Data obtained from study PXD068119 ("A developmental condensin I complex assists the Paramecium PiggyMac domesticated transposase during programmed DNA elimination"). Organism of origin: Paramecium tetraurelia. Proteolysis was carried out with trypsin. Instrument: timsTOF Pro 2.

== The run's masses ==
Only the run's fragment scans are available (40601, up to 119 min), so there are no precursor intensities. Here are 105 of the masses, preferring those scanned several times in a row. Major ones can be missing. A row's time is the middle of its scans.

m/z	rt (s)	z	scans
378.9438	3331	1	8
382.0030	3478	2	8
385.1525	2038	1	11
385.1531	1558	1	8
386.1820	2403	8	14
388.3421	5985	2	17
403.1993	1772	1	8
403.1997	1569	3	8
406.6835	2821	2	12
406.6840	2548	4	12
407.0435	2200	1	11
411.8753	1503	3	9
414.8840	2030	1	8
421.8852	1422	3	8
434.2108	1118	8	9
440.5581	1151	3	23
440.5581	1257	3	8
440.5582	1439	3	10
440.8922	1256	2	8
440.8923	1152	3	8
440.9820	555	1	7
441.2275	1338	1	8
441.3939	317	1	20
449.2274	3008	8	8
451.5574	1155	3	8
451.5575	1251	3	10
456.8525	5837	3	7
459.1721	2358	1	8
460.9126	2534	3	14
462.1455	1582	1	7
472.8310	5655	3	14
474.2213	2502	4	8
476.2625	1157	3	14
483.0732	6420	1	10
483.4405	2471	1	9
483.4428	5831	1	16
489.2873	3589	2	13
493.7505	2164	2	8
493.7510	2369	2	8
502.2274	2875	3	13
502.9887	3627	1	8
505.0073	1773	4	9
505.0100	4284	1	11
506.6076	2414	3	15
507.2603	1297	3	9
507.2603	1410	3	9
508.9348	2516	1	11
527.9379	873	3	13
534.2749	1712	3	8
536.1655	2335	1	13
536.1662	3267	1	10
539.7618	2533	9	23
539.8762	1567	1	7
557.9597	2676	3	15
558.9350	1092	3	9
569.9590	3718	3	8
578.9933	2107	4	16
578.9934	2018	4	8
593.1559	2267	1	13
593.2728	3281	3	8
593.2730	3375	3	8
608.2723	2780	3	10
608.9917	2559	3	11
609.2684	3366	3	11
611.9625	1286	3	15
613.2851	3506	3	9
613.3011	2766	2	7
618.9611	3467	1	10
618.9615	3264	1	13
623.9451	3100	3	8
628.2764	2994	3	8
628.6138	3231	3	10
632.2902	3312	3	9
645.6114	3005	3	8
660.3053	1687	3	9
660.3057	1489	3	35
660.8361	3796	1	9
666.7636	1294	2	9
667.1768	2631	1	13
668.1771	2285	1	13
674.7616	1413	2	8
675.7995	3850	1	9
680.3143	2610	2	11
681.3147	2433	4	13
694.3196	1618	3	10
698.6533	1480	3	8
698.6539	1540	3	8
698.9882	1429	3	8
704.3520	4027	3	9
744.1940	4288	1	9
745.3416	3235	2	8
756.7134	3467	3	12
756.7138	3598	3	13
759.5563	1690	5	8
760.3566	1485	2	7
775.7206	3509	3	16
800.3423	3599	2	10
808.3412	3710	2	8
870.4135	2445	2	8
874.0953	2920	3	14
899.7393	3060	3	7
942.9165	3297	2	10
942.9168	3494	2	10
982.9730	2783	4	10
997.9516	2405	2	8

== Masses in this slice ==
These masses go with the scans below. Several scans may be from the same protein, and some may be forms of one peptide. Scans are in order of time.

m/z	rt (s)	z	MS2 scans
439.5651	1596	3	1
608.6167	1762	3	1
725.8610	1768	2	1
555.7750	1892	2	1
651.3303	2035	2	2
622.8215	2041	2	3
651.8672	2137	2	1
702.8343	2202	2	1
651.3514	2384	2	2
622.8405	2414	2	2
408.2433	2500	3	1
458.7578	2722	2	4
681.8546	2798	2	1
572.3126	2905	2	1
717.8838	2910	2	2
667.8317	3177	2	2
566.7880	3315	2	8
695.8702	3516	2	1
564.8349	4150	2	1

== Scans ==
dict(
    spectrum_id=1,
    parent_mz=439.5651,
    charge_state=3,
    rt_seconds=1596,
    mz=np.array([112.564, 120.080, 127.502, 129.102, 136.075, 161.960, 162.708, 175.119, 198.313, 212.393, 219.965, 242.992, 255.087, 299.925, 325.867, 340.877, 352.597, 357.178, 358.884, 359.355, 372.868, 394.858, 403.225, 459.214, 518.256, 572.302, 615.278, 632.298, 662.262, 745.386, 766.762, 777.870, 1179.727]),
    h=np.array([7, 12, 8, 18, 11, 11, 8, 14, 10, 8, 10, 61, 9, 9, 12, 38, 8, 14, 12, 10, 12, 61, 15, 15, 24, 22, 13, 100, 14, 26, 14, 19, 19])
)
Rank 1: SKDQILNDVER (99%)
Source protein: Bromo domain-containing protein (GSPATT00021519001, A0DXX8)
Identified fragments: y(1) (175.119); int DQI (357.178); y(3) (403.225); b(4) (459.214); y(4) (518.256); b(5) (572.302); y(5)-NH3 (615.278); y(5) (632.298); y(6) (745.386)

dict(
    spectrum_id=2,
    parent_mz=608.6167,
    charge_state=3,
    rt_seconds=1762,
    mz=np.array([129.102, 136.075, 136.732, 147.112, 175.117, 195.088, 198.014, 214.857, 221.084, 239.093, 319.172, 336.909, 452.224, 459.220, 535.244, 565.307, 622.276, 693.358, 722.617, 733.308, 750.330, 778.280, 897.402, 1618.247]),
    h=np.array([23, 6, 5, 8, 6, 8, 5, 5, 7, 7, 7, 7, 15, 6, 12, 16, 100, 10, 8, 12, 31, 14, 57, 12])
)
Rank 1: GHSGLIQSM[Oxidation]FQSSEGSR (99%)
Source protein: TPL/SMU1 LisH-like dimerisation domain-containing protein (GSPATT00038197001, A0CG36)
Identified fragments: y(1) (175.117); b(2) (195.088); y(3) (319.172); b(5) (452.224); y(5) (535.244); b(6) (565.307); y(6) (622.276); b(7) (693.358); y(7)-NH3 (733.308); y(7) (750.330); y(8) (897.402)

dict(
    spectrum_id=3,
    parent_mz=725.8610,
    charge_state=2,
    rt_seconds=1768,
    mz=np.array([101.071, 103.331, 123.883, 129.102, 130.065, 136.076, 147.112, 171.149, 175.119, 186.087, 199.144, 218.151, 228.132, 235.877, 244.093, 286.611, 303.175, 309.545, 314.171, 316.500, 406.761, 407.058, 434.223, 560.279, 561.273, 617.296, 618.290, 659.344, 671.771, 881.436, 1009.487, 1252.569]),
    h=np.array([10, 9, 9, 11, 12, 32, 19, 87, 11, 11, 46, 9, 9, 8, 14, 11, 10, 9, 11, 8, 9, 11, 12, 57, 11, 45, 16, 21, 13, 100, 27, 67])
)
Rank 1: VVDQQSNFVESAK (99%)
Source protein: Uncharacterized protein (GSPATT00029226001, A0BI23)
Identified fragments: imm Q (101.071); y(1)-H2O (129.102); y(1) (147.112); a(2) (171.149); b(2) (199.144); y(2) (218.151); int DQ (244.093); b(3) (314.171); y(4) (434.223); y(10)-H2O++ (560.279); y(11)-NH3++ (618.290); y(8) (881.436); y(9) (1009.487); y(11) (1252.569)

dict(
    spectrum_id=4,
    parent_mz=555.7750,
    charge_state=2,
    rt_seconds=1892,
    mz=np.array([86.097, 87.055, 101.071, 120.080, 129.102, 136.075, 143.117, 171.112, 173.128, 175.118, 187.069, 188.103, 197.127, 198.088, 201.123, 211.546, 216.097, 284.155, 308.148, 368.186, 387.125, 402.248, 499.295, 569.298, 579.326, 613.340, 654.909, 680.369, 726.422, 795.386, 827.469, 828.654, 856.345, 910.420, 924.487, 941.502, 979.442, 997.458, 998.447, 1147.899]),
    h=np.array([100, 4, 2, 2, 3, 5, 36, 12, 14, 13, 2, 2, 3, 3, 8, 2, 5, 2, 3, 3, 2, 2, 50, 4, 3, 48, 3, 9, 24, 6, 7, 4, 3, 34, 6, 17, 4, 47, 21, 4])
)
Rank 1: ISDDTYQLR (95%)
Source protein: Bromo domain-containing protein (GSPATT00021519001, A0DXX8)
Identified fragments: imm L/I (86.097); imm Q (101.071); imm Y (136.075); a(2) (173.128); y(1) (175.118); b(2) (201.123); y(4) (579.326); y(5) (680.369); y(7) (910.420); y(8)-H2O (979.442); y(8) (997.458)
Another precursor seems to contribute: GINTLNPQVR [z=2] - b(2) (171.112); y(4) (499.295); y(5) (613.340); y(6) (726.422); y(7) (827.469)

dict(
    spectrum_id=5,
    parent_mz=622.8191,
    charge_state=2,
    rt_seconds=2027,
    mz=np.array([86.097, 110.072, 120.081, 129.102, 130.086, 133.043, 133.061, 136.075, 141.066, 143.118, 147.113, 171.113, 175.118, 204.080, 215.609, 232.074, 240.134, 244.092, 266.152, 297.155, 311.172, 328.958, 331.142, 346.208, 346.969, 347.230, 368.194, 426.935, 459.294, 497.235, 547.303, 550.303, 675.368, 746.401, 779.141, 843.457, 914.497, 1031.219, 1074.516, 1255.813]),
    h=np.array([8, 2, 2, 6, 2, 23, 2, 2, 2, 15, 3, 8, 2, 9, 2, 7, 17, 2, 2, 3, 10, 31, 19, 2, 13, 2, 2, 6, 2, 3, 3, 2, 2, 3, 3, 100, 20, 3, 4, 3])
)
Rank 1: GLC[Carbamidomethyl]APAQAESLK (99%)
Source protein: 40S ribosomal protein S3 (GSPATT00020144001, A0DTU4)
Identified fragments: imm L/I (86.097); y(1)-H2O (129.102); y(1)-NH3 (130.086); imm C(cam) (133.043); a(2) (143.118); y(1) (147.113); b(2) (171.113); int C[Carbamidomethyl]A-CO (204.080); int C[Carbamidomethyl]A (232.074); int APA (240.134); int PAQ (297.155); b(3) (331.142); y(3) (347.230); int APAQ (368.194); int PAQAE (497.235); y(5) (547.303); y(6) (675.368); y(7) (746.401); y(8) (843.457); y(9) (914.497); y(10) (1074.516)

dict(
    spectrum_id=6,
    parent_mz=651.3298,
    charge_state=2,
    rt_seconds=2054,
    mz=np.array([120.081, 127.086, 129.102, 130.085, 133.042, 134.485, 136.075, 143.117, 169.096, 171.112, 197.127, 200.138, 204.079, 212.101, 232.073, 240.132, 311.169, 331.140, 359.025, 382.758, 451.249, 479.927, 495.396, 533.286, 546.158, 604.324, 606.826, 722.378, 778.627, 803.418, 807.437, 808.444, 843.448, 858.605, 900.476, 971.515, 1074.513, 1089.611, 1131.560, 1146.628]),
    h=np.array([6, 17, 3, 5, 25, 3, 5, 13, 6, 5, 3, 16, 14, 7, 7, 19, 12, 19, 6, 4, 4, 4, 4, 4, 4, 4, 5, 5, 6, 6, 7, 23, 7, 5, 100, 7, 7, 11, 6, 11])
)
Relative to scan 5, this peptide measures about 57.02 Da heavier. Shared peaks include that scan's b(2) and b(3). Moved by the same mass: that scan's y(5) to 604.324, y(7) to 803.418, y(8) to 900.476, y(9) to 971.515, y(10) to 1131.560.
Rank 1: GLC[Carbamidomethyl]APAQAE[Carbamidomethyl]SLK (70%)
Source protein: 40S ribosomal protein S3 (GSPATT00020144001, A0DTU4), if the peptide is right
Identified fragments: y(1)-H2O (129.102); y(1)-NH3 (130.085); imm C(cam) (133.042); a(2) (143.117); b(2) (171.112); int APA (240.132); b(3) (331.140); y(4) (533.286); y(5) (604.324); y(7) (803.418); y(8) (900.476); y(9) (971.515); y(10) (1131.560)

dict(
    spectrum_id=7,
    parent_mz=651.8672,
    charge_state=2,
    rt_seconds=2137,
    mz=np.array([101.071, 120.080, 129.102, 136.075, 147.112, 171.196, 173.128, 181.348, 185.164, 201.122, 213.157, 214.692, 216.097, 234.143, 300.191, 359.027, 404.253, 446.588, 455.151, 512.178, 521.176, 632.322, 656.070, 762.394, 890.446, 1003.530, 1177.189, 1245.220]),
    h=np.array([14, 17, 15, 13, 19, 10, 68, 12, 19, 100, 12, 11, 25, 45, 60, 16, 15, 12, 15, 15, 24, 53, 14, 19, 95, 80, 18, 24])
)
Rank 1: SIVIQETQAVSK (99%)
Source protein: Letm1 RBD domain-containing protein (GSPATT00001652001, A0D6E4)
Identified fragments: imm Q (101.071); y(1)-H2O (129.102); y(1) (147.112); a(2) (173.128); int IV-CO (185.164); b(2) (201.122); int IV (213.157); y(2) (234.143); b(3) (300.191); y(4) (404.253); y(7) (762.394); y(8) (890.446); y(9) (1003.530)

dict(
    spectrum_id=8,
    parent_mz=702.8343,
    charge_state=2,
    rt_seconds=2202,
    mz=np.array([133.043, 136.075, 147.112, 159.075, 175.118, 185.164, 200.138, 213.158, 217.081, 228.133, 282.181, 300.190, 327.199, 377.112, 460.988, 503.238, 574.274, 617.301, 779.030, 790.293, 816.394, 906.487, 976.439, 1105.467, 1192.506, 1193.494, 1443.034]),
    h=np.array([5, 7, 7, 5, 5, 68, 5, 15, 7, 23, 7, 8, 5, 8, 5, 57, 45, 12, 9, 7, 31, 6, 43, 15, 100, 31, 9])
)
Rank 1: VISEC[Carbamidomethyl]IEAPAC[Carbamidomethyl]R (99%)
Source protein: TPL/SMU1 LisH-like dimerisation domain-containing protein (GSPATT00038197001, A0CG36)
Identified fragments: imm C(cam) (133.043); y(1) (175.118); a(2) (185.164); b(2) (213.158); int SE (217.081); b(3)-H2O (282.181); b(3) (300.190); int SEC[Carbamidomethyl] (377.112); y(4) (503.238); y(5) (574.274); y(7) (816.394); y(8) (976.439); y(9) (1105.467); y(10) (1192.506)

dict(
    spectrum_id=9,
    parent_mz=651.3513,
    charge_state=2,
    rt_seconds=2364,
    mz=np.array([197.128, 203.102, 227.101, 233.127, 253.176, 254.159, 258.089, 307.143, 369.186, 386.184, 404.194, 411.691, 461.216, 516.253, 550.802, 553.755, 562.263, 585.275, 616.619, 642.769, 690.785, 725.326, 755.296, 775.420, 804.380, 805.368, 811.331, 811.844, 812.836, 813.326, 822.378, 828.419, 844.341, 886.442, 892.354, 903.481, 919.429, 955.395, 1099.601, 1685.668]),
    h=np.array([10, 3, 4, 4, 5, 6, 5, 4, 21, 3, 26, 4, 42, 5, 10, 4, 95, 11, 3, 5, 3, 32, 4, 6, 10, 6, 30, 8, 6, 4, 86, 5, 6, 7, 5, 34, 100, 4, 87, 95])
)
Rank 1: TTPVQTD[Carbamidomethyl]IEIK (20%); else TTPVQTDIE[Carbamidomethyl]IK (20%)
Localization is not certain.
Source protein: 40S ribosomal protein S3 (GSPATT00020144001, A0DTU4), if the peptide is right
Identified fragments under the best match: b(2) (203.102); y(6) (775.420); y(7)-NH3 (886.442); y(7) (903.481); y(9) (1099.601)

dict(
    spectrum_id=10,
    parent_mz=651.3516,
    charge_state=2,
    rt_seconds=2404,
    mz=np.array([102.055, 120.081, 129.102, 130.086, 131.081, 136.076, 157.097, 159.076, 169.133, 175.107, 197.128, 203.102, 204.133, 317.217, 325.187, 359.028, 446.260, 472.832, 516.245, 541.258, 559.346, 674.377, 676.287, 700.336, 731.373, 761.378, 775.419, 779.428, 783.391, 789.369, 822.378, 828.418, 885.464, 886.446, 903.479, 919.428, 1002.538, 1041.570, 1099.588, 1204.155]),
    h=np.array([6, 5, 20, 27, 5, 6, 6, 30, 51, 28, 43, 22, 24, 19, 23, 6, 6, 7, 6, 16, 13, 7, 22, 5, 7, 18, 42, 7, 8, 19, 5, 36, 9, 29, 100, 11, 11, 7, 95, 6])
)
Rank 1: unassigned

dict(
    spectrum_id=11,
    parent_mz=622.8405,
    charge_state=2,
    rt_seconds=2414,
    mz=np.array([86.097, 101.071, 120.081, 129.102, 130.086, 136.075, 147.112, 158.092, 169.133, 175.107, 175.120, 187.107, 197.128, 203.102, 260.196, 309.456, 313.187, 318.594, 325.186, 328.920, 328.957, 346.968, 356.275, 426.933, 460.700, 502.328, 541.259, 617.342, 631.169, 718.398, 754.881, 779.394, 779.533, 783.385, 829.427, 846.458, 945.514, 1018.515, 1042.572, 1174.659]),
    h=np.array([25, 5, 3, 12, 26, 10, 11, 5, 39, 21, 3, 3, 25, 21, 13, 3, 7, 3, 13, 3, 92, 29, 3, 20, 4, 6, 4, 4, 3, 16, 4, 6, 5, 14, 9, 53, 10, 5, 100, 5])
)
Rank 1: TTPVQTDIEIK (99%)
Source protein: 40S ribosomal protein S3 (GSPATT00020144001, A0DTU4)
Identified fragments: imm L/I (86.097); imm Q (101.071); y(1)-H2O (129.102); y(1)-NH3 (130.086); y(1) (147.112); int PV-CO (169.133); a(2) (175.107); int PV (197.128); b(2) (203.102); y(2) (260.196); int PVQ (325.186); y(4) (502.328); int PVQTD (541.259); y(5) (617.342); y(6) (718.398); y(7)-NH3 (829.427); y(7) (846.458); y(8) (945.514); y(9) (1042.572)

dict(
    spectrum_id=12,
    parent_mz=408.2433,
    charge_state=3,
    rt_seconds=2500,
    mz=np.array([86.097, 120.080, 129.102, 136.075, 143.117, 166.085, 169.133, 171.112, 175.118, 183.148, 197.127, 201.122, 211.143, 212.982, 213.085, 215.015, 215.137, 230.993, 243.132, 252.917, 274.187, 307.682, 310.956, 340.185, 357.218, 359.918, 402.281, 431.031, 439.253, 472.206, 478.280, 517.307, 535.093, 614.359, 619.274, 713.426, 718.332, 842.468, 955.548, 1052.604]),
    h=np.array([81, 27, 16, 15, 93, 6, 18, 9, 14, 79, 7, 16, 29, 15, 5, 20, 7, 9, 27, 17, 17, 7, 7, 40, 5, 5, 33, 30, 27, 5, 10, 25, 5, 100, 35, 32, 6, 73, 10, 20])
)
Rank 1: GIPIEVPDKVR (99%)
Source protein: 40S ribosomal protein S3 (GSPATT00020144001, A0DTU4)
Identified fragments: imm L/I (86.097); a(2) (143.117); int VP-CO (169.133); b(2) (171.112); y(1) (175.118); int IP-CO (183.148); int VP (197.127); int IP (211.143); int PD (213.085); int IE-CO (215.137); int IE (243.132); y(2) (274.187); y(5)++ (307.682); int PIE (340.185); y(6)++ (357.218); y(3) (402.281); int PIEV (439.253); y(8)++ (478.280); y(4) (517.307); y(5) (614.359); y(6) (713.426); y(7) (842.468); y(8) (955.548); y(9) (1052.604)

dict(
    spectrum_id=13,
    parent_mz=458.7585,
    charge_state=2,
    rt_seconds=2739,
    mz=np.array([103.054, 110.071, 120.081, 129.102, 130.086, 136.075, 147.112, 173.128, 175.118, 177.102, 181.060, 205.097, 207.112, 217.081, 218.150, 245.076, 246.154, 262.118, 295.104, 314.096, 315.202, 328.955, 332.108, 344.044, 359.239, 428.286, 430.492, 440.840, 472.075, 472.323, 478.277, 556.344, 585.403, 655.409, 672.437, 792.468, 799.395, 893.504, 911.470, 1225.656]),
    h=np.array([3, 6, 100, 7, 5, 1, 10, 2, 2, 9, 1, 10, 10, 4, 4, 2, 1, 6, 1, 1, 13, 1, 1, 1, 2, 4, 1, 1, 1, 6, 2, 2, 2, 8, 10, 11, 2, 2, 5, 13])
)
Rank 1: DESLILAR (90%)
Source protein: Letm1 RBD domain-containing protein (GSPATT00001652001, A0D6E4)
Identified fragments: y(1) (175.118); a(2) (217.081); b(2) (245.076); y(2) (246.154); b(3)-H2O (314.096); b(3) (332.108); y(3) (359.239); y(4) (472.323); y(5) (585.403); y(6)-NH3 (655.409); y(6) (672.437)
Another precursor seems to contribute: FGGFATHVQLPAK [z=3] - y(1) (147.112); b(2) (205.097); y(2) (218.150); b(3) (262.118); y(3) (315.202); y(4) (428.286); y(5) (556.344); y(7) (792.468); y(12) (1225.656)

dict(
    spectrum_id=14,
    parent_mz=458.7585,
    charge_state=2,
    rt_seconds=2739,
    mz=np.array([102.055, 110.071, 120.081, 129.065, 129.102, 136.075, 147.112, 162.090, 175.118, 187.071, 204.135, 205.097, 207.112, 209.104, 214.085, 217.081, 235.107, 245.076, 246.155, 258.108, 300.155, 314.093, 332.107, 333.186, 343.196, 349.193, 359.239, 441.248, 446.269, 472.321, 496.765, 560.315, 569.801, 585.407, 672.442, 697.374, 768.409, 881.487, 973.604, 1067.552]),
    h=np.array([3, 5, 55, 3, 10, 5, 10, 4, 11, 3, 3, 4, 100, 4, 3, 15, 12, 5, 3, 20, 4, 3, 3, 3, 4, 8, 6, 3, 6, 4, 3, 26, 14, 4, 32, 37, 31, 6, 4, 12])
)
Same precursor as scan 13 and at about the same time. Shared peaks include that scan's b(2), b(3), y(1), y(2), y(3), y(4), y(5) and y(6).
Rank 1: DESLILAR (99%)
Source protein: Letm1 RBD domain-containing protein (GSPATT00001652001, A0D6E4)
Identified fragments: imm E (102.055); y(1) (175.118); a(2) (217.081); b(2) (245.076); y(2) (246.155); b(3)-H2O (314.093); b(3) (332.107); y(3) (359.239); y(4) (472.321); y(5) (585.407); y(6) (672.442)
Another precursor seems to contribute: SFAGELAHNLSAR [z=3] - b(2) (235.107); y(3) (333.186); y(4) (446.269); y(5) (560.315); y(6) (697.374); y(7) (768.409); y(8) (881.487); y(10) (1067.552)

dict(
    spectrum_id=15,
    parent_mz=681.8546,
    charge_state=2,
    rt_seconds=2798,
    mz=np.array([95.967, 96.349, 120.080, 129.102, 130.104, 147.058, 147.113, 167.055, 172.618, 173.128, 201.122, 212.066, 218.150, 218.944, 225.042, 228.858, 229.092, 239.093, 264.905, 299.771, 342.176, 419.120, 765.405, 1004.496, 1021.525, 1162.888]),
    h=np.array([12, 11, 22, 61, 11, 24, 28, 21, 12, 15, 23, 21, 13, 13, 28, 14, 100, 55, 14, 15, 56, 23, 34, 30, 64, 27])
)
Rank 1: NNIQQFEQLTK (85%)
Source protein: Uncharacterized protein (GSPATT00029226001, A0BI23)
Identified fragments: imm F (120.080); y(1)-H2O (129.102); y(1)-H2O iso1 (130.104); y(1) (147.113); b(2)-NH3 (212.066); b(2) (229.092); b(3) (342.176); y(6) (765.405); y(8)-NH3 (1004.496); y(8) (1021.525)

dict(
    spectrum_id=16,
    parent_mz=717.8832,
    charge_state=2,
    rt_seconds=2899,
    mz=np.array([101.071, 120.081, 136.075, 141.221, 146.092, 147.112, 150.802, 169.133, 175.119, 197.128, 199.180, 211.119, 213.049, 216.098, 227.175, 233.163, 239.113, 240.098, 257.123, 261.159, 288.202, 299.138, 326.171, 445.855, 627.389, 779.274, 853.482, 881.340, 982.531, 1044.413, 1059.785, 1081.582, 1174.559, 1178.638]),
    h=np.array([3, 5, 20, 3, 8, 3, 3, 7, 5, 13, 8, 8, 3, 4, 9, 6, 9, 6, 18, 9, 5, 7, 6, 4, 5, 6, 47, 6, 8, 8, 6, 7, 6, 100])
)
Rank 1: QQPVEPEPLELR (99%)
Source protein: Uncharacterized protein (GSPATT00002946001, A0DY61)
Identified fragments: a(1) (101.071); int PV-CO (169.133); y(1) (175.119); int PV (197.128); b(2)-H2O (239.113); b(2)-NH3 (240.098); b(2) (257.123); y(2) (288.202); int PVE (326.171); y(5) (627.389); y(7) (853.482); y(8) (982.531); y(9) (1081.582); y(10) (1178.638)

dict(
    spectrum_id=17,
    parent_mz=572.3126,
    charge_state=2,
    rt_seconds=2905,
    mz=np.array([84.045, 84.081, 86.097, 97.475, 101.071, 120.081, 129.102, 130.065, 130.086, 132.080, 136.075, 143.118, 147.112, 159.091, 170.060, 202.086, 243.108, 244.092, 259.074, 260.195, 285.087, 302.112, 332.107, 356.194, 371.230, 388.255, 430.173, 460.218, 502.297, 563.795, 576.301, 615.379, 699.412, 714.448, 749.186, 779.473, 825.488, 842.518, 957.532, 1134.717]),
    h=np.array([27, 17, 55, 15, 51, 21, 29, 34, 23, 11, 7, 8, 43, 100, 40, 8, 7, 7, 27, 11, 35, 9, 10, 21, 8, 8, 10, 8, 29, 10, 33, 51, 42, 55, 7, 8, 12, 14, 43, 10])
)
Rank 1: WDQVLNQIK (99%)
Source protein: TPL/SMU1 LisH-like dimerisation domain-containing protein (GSPATT00038197001, A0CG36)
Identified fragments: imm Q-NH3 (84.045); imm K-NH3 (84.081); imm L/I (86.097); imm Q (101.071); y(1)-H2O (129.102); y(1)-NH3 (130.086); y(1) (147.112); imm W (159.091); int NQ (243.108); int DQ (244.092); y(2) (260.195); b(2) (302.112); int LNQ (356.194); y(3)-NH3 (371.230); y(3) (388.255); b(3) (430.173); y(4) (502.297); p-NH3++ (563.795); y(5) (615.379); y(6) (714.448); y(7)-NH3 (825.488); y(7) (842.518); y(8) (957.532)

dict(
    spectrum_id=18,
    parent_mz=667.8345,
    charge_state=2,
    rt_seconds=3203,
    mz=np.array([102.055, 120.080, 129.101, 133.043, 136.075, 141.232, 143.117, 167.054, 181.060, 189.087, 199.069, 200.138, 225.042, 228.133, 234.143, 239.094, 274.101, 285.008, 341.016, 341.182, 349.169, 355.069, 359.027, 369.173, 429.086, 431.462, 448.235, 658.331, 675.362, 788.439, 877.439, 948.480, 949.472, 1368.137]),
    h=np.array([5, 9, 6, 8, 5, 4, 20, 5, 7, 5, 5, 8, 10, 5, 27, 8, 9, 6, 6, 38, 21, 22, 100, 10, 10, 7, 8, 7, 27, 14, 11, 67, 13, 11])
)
Rank 1: ESGIC[Carbamidomethyl]LNLVDSK (99%)
Source protein: TPL/SMU1 LisH-like dimerisation domain-containing protein (GSPATT00038197001, A0CG36)
Identified fragments: a(1) (102.055); y(1)-H2O (129.101); imm C(cam) (133.043); a(2) (189.087); b(2)-H2O (199.069); y(2) (234.143); b(3) (274.101); y(3) (349.169); b(4)-H2O (369.173); y(4) (448.235); y(6)-NH3 (658.331); y(6) (675.362); y(7) (788.439); y(8) (948.480)

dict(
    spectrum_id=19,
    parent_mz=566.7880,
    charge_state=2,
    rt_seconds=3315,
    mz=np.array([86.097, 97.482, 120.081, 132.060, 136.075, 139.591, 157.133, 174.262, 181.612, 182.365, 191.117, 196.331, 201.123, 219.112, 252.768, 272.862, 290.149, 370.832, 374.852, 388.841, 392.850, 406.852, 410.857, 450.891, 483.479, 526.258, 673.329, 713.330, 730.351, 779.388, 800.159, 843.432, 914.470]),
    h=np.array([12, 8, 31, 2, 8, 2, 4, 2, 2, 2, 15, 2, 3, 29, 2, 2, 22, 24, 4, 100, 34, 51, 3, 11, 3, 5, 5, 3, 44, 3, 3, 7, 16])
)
Rank 1: FAALGFYTSR (90%)
Source protein: RING-type domain-containing protein (GSPATT00032317001, A0BU68)
Identified fragments: imm L/I (86.097); imm F (120.081); imm Y (136.075); a(2) (191.117); b(2) (219.112); b(3) (290.149); y(4) (526.258); y(5) (673.329); y(6)-NH3 (713.330); y(6) (730.351); y(7) (843.432); y(8) (914.470)

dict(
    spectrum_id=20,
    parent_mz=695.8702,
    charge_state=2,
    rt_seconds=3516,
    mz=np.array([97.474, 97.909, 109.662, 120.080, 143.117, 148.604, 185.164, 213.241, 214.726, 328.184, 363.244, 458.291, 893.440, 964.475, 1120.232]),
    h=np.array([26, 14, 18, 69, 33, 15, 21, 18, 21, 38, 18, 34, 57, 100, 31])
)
Rank 1: VLDVAGGTGDIAFR (60%)
Source protein: 2-methoxy-6-polyprenyl-1,4-benzoquinol methylase, mitochondrial (GSPATT00007815001, A0CIR3), if the peptide is right
Identified fragments: imm F (120.080); a(2) (185.164); b(3) (328.184); y(9) (893.440); y(10) (964.475)

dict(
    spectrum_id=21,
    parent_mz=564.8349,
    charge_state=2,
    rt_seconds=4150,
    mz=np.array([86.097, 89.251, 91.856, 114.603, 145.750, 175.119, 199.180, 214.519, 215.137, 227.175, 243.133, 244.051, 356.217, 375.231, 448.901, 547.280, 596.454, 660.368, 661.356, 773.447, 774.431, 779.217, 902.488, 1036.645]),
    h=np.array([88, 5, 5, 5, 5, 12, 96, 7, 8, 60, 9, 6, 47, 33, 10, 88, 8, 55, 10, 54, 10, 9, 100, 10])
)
Rank 1: LLELIGDSLR (99%)
Source protein: TPL/SMU1 LisH-like dimerisation domain-containing protein (GSPATT00038197001, A0CG36)
Identified fragments: imm L/I (86.097); y(1) (175.119); a(2) (199.180); int LE-CO (215.137); b(2) (227.175); int LE (243.133); b(3) (356.217); y(3) (375.231); y(5) (547.280); y(6) (660.368); y(7) (773.447); y(8) (902.488)

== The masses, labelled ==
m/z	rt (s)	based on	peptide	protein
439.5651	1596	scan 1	SKDQILNDVER	Bromo domain-containing protein (A0DXX8)
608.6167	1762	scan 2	GHSGLIQSM[Oxidation]FQSSEGSR	TPL/SMU1 LisH-like dimerisation domain-containing protein (A0CG36)
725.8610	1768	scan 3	VVDQQSNFVESAK	Uncharacterized protein (A0BI23)
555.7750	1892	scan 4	ISDDTYQLR	Bromo domain-containing protein (A0DXX8)
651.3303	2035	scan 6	GLC[Carbamidomethyl]APAQAE[Carbamidomethyl]SLK (uncertain)	40S ribosomal protein S3 (A0DTU4), if the peptide is right
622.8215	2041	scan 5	GLC[Carbamidomethyl]APAQAESLK	40S ribosomal protein S3 (A0DTU4)
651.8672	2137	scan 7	SIVIQETQAVSK	Letm1 RBD domain-containing protein (A0D6E4)
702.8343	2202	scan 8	VISEC[Carbamidomethyl]IEAPAC[Carbamidomethyl]R	TPL/SMU1 LisH-like dimerisation domain-containing protein (A0CG36)
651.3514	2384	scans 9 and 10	TTPVQTD[Carbamidomethyl]IEIK (only a guess)	40S ribosomal protein S3 (A0DTU4), if the peptide is right
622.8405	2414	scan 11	TTPVQTDIEIK	40S ribosomal protein S3 (A0DTU4)
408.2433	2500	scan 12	GIPIEVPDKVR	40S ribosomal protein S3 (A0DTU4)
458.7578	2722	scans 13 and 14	DESLILAR	Letm1 RBD domain-containing protein (A0D6E4)
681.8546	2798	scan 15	NNIQQFEQLTK	Uncharacterized protein (A0BI23)
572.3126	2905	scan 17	WDQVLNQIK	TPL/SMU1 LisH-like dimerisation domain-containing protein (A0CG36)
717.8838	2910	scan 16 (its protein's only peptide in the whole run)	QQPVEPEPLELR	Uncharacterized protein (A0DY61) (rests on one peptide)
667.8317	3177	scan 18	ESGIC[Carbamidomethyl]LNLVDSK	TPL/SMU1 LisH-like dimerisation domain-containing protein (A0CG36)
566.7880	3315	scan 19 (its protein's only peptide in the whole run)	FAALGFYTSR	RING-type domain-containing protein (A0BU68) (rests on one peptide)
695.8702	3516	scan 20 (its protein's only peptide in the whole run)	VLDVAGGTGDIAFR (uncertain)	2-methoxy-6-polyprenyl-1,4-benzoquinol methylase, mitochondrial (A0CIR3), if the peptide is right (rests on one peptide)
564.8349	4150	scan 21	LLELIGDSLR	TPL/SMU1 LisH-like dimerisation domain-containing protein (A0CG36)

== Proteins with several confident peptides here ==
- Scans 1 and 4: 2 peptides of Bromo domain-containing protein (GSPATT00021519001, A0DXX8). These scans cover residues 1157-1165 and 1265-1275 of its 1330 residues.
- Scans 2, 8, 17, 18 and 21: 5 peptides of TPL/SMU1 LisH-like dimerisation domain-containing protein (GSPATT00038197001, A0CG36). These scans cover residues 31-42, 54-62, 146-167 and 337-353 of its 483 residues.
- Scans 3 and 15: 2 peptides of Uncharacterized protein (GSPATT00029226001, A0BI23). These scans cover residues 30-42 and 440-450 of its 1034 residues.
- Scans 5, 11 and 12: 3 peptides of 40S ribosomal protein S3 (GSPATT00020144001, A0DTU4). These scans cover residues 43-53, 97-108 and 201-211 of its 230 residues. Scans 6 and 9 may belong here too.
- Scans 7, 13 and 14: 2 peptides of Letm1 RBD domain-containing protein (GSPATT00001652001, A0D6E4). These scans cover residues 371-382 and 447-454 of its 670 residues.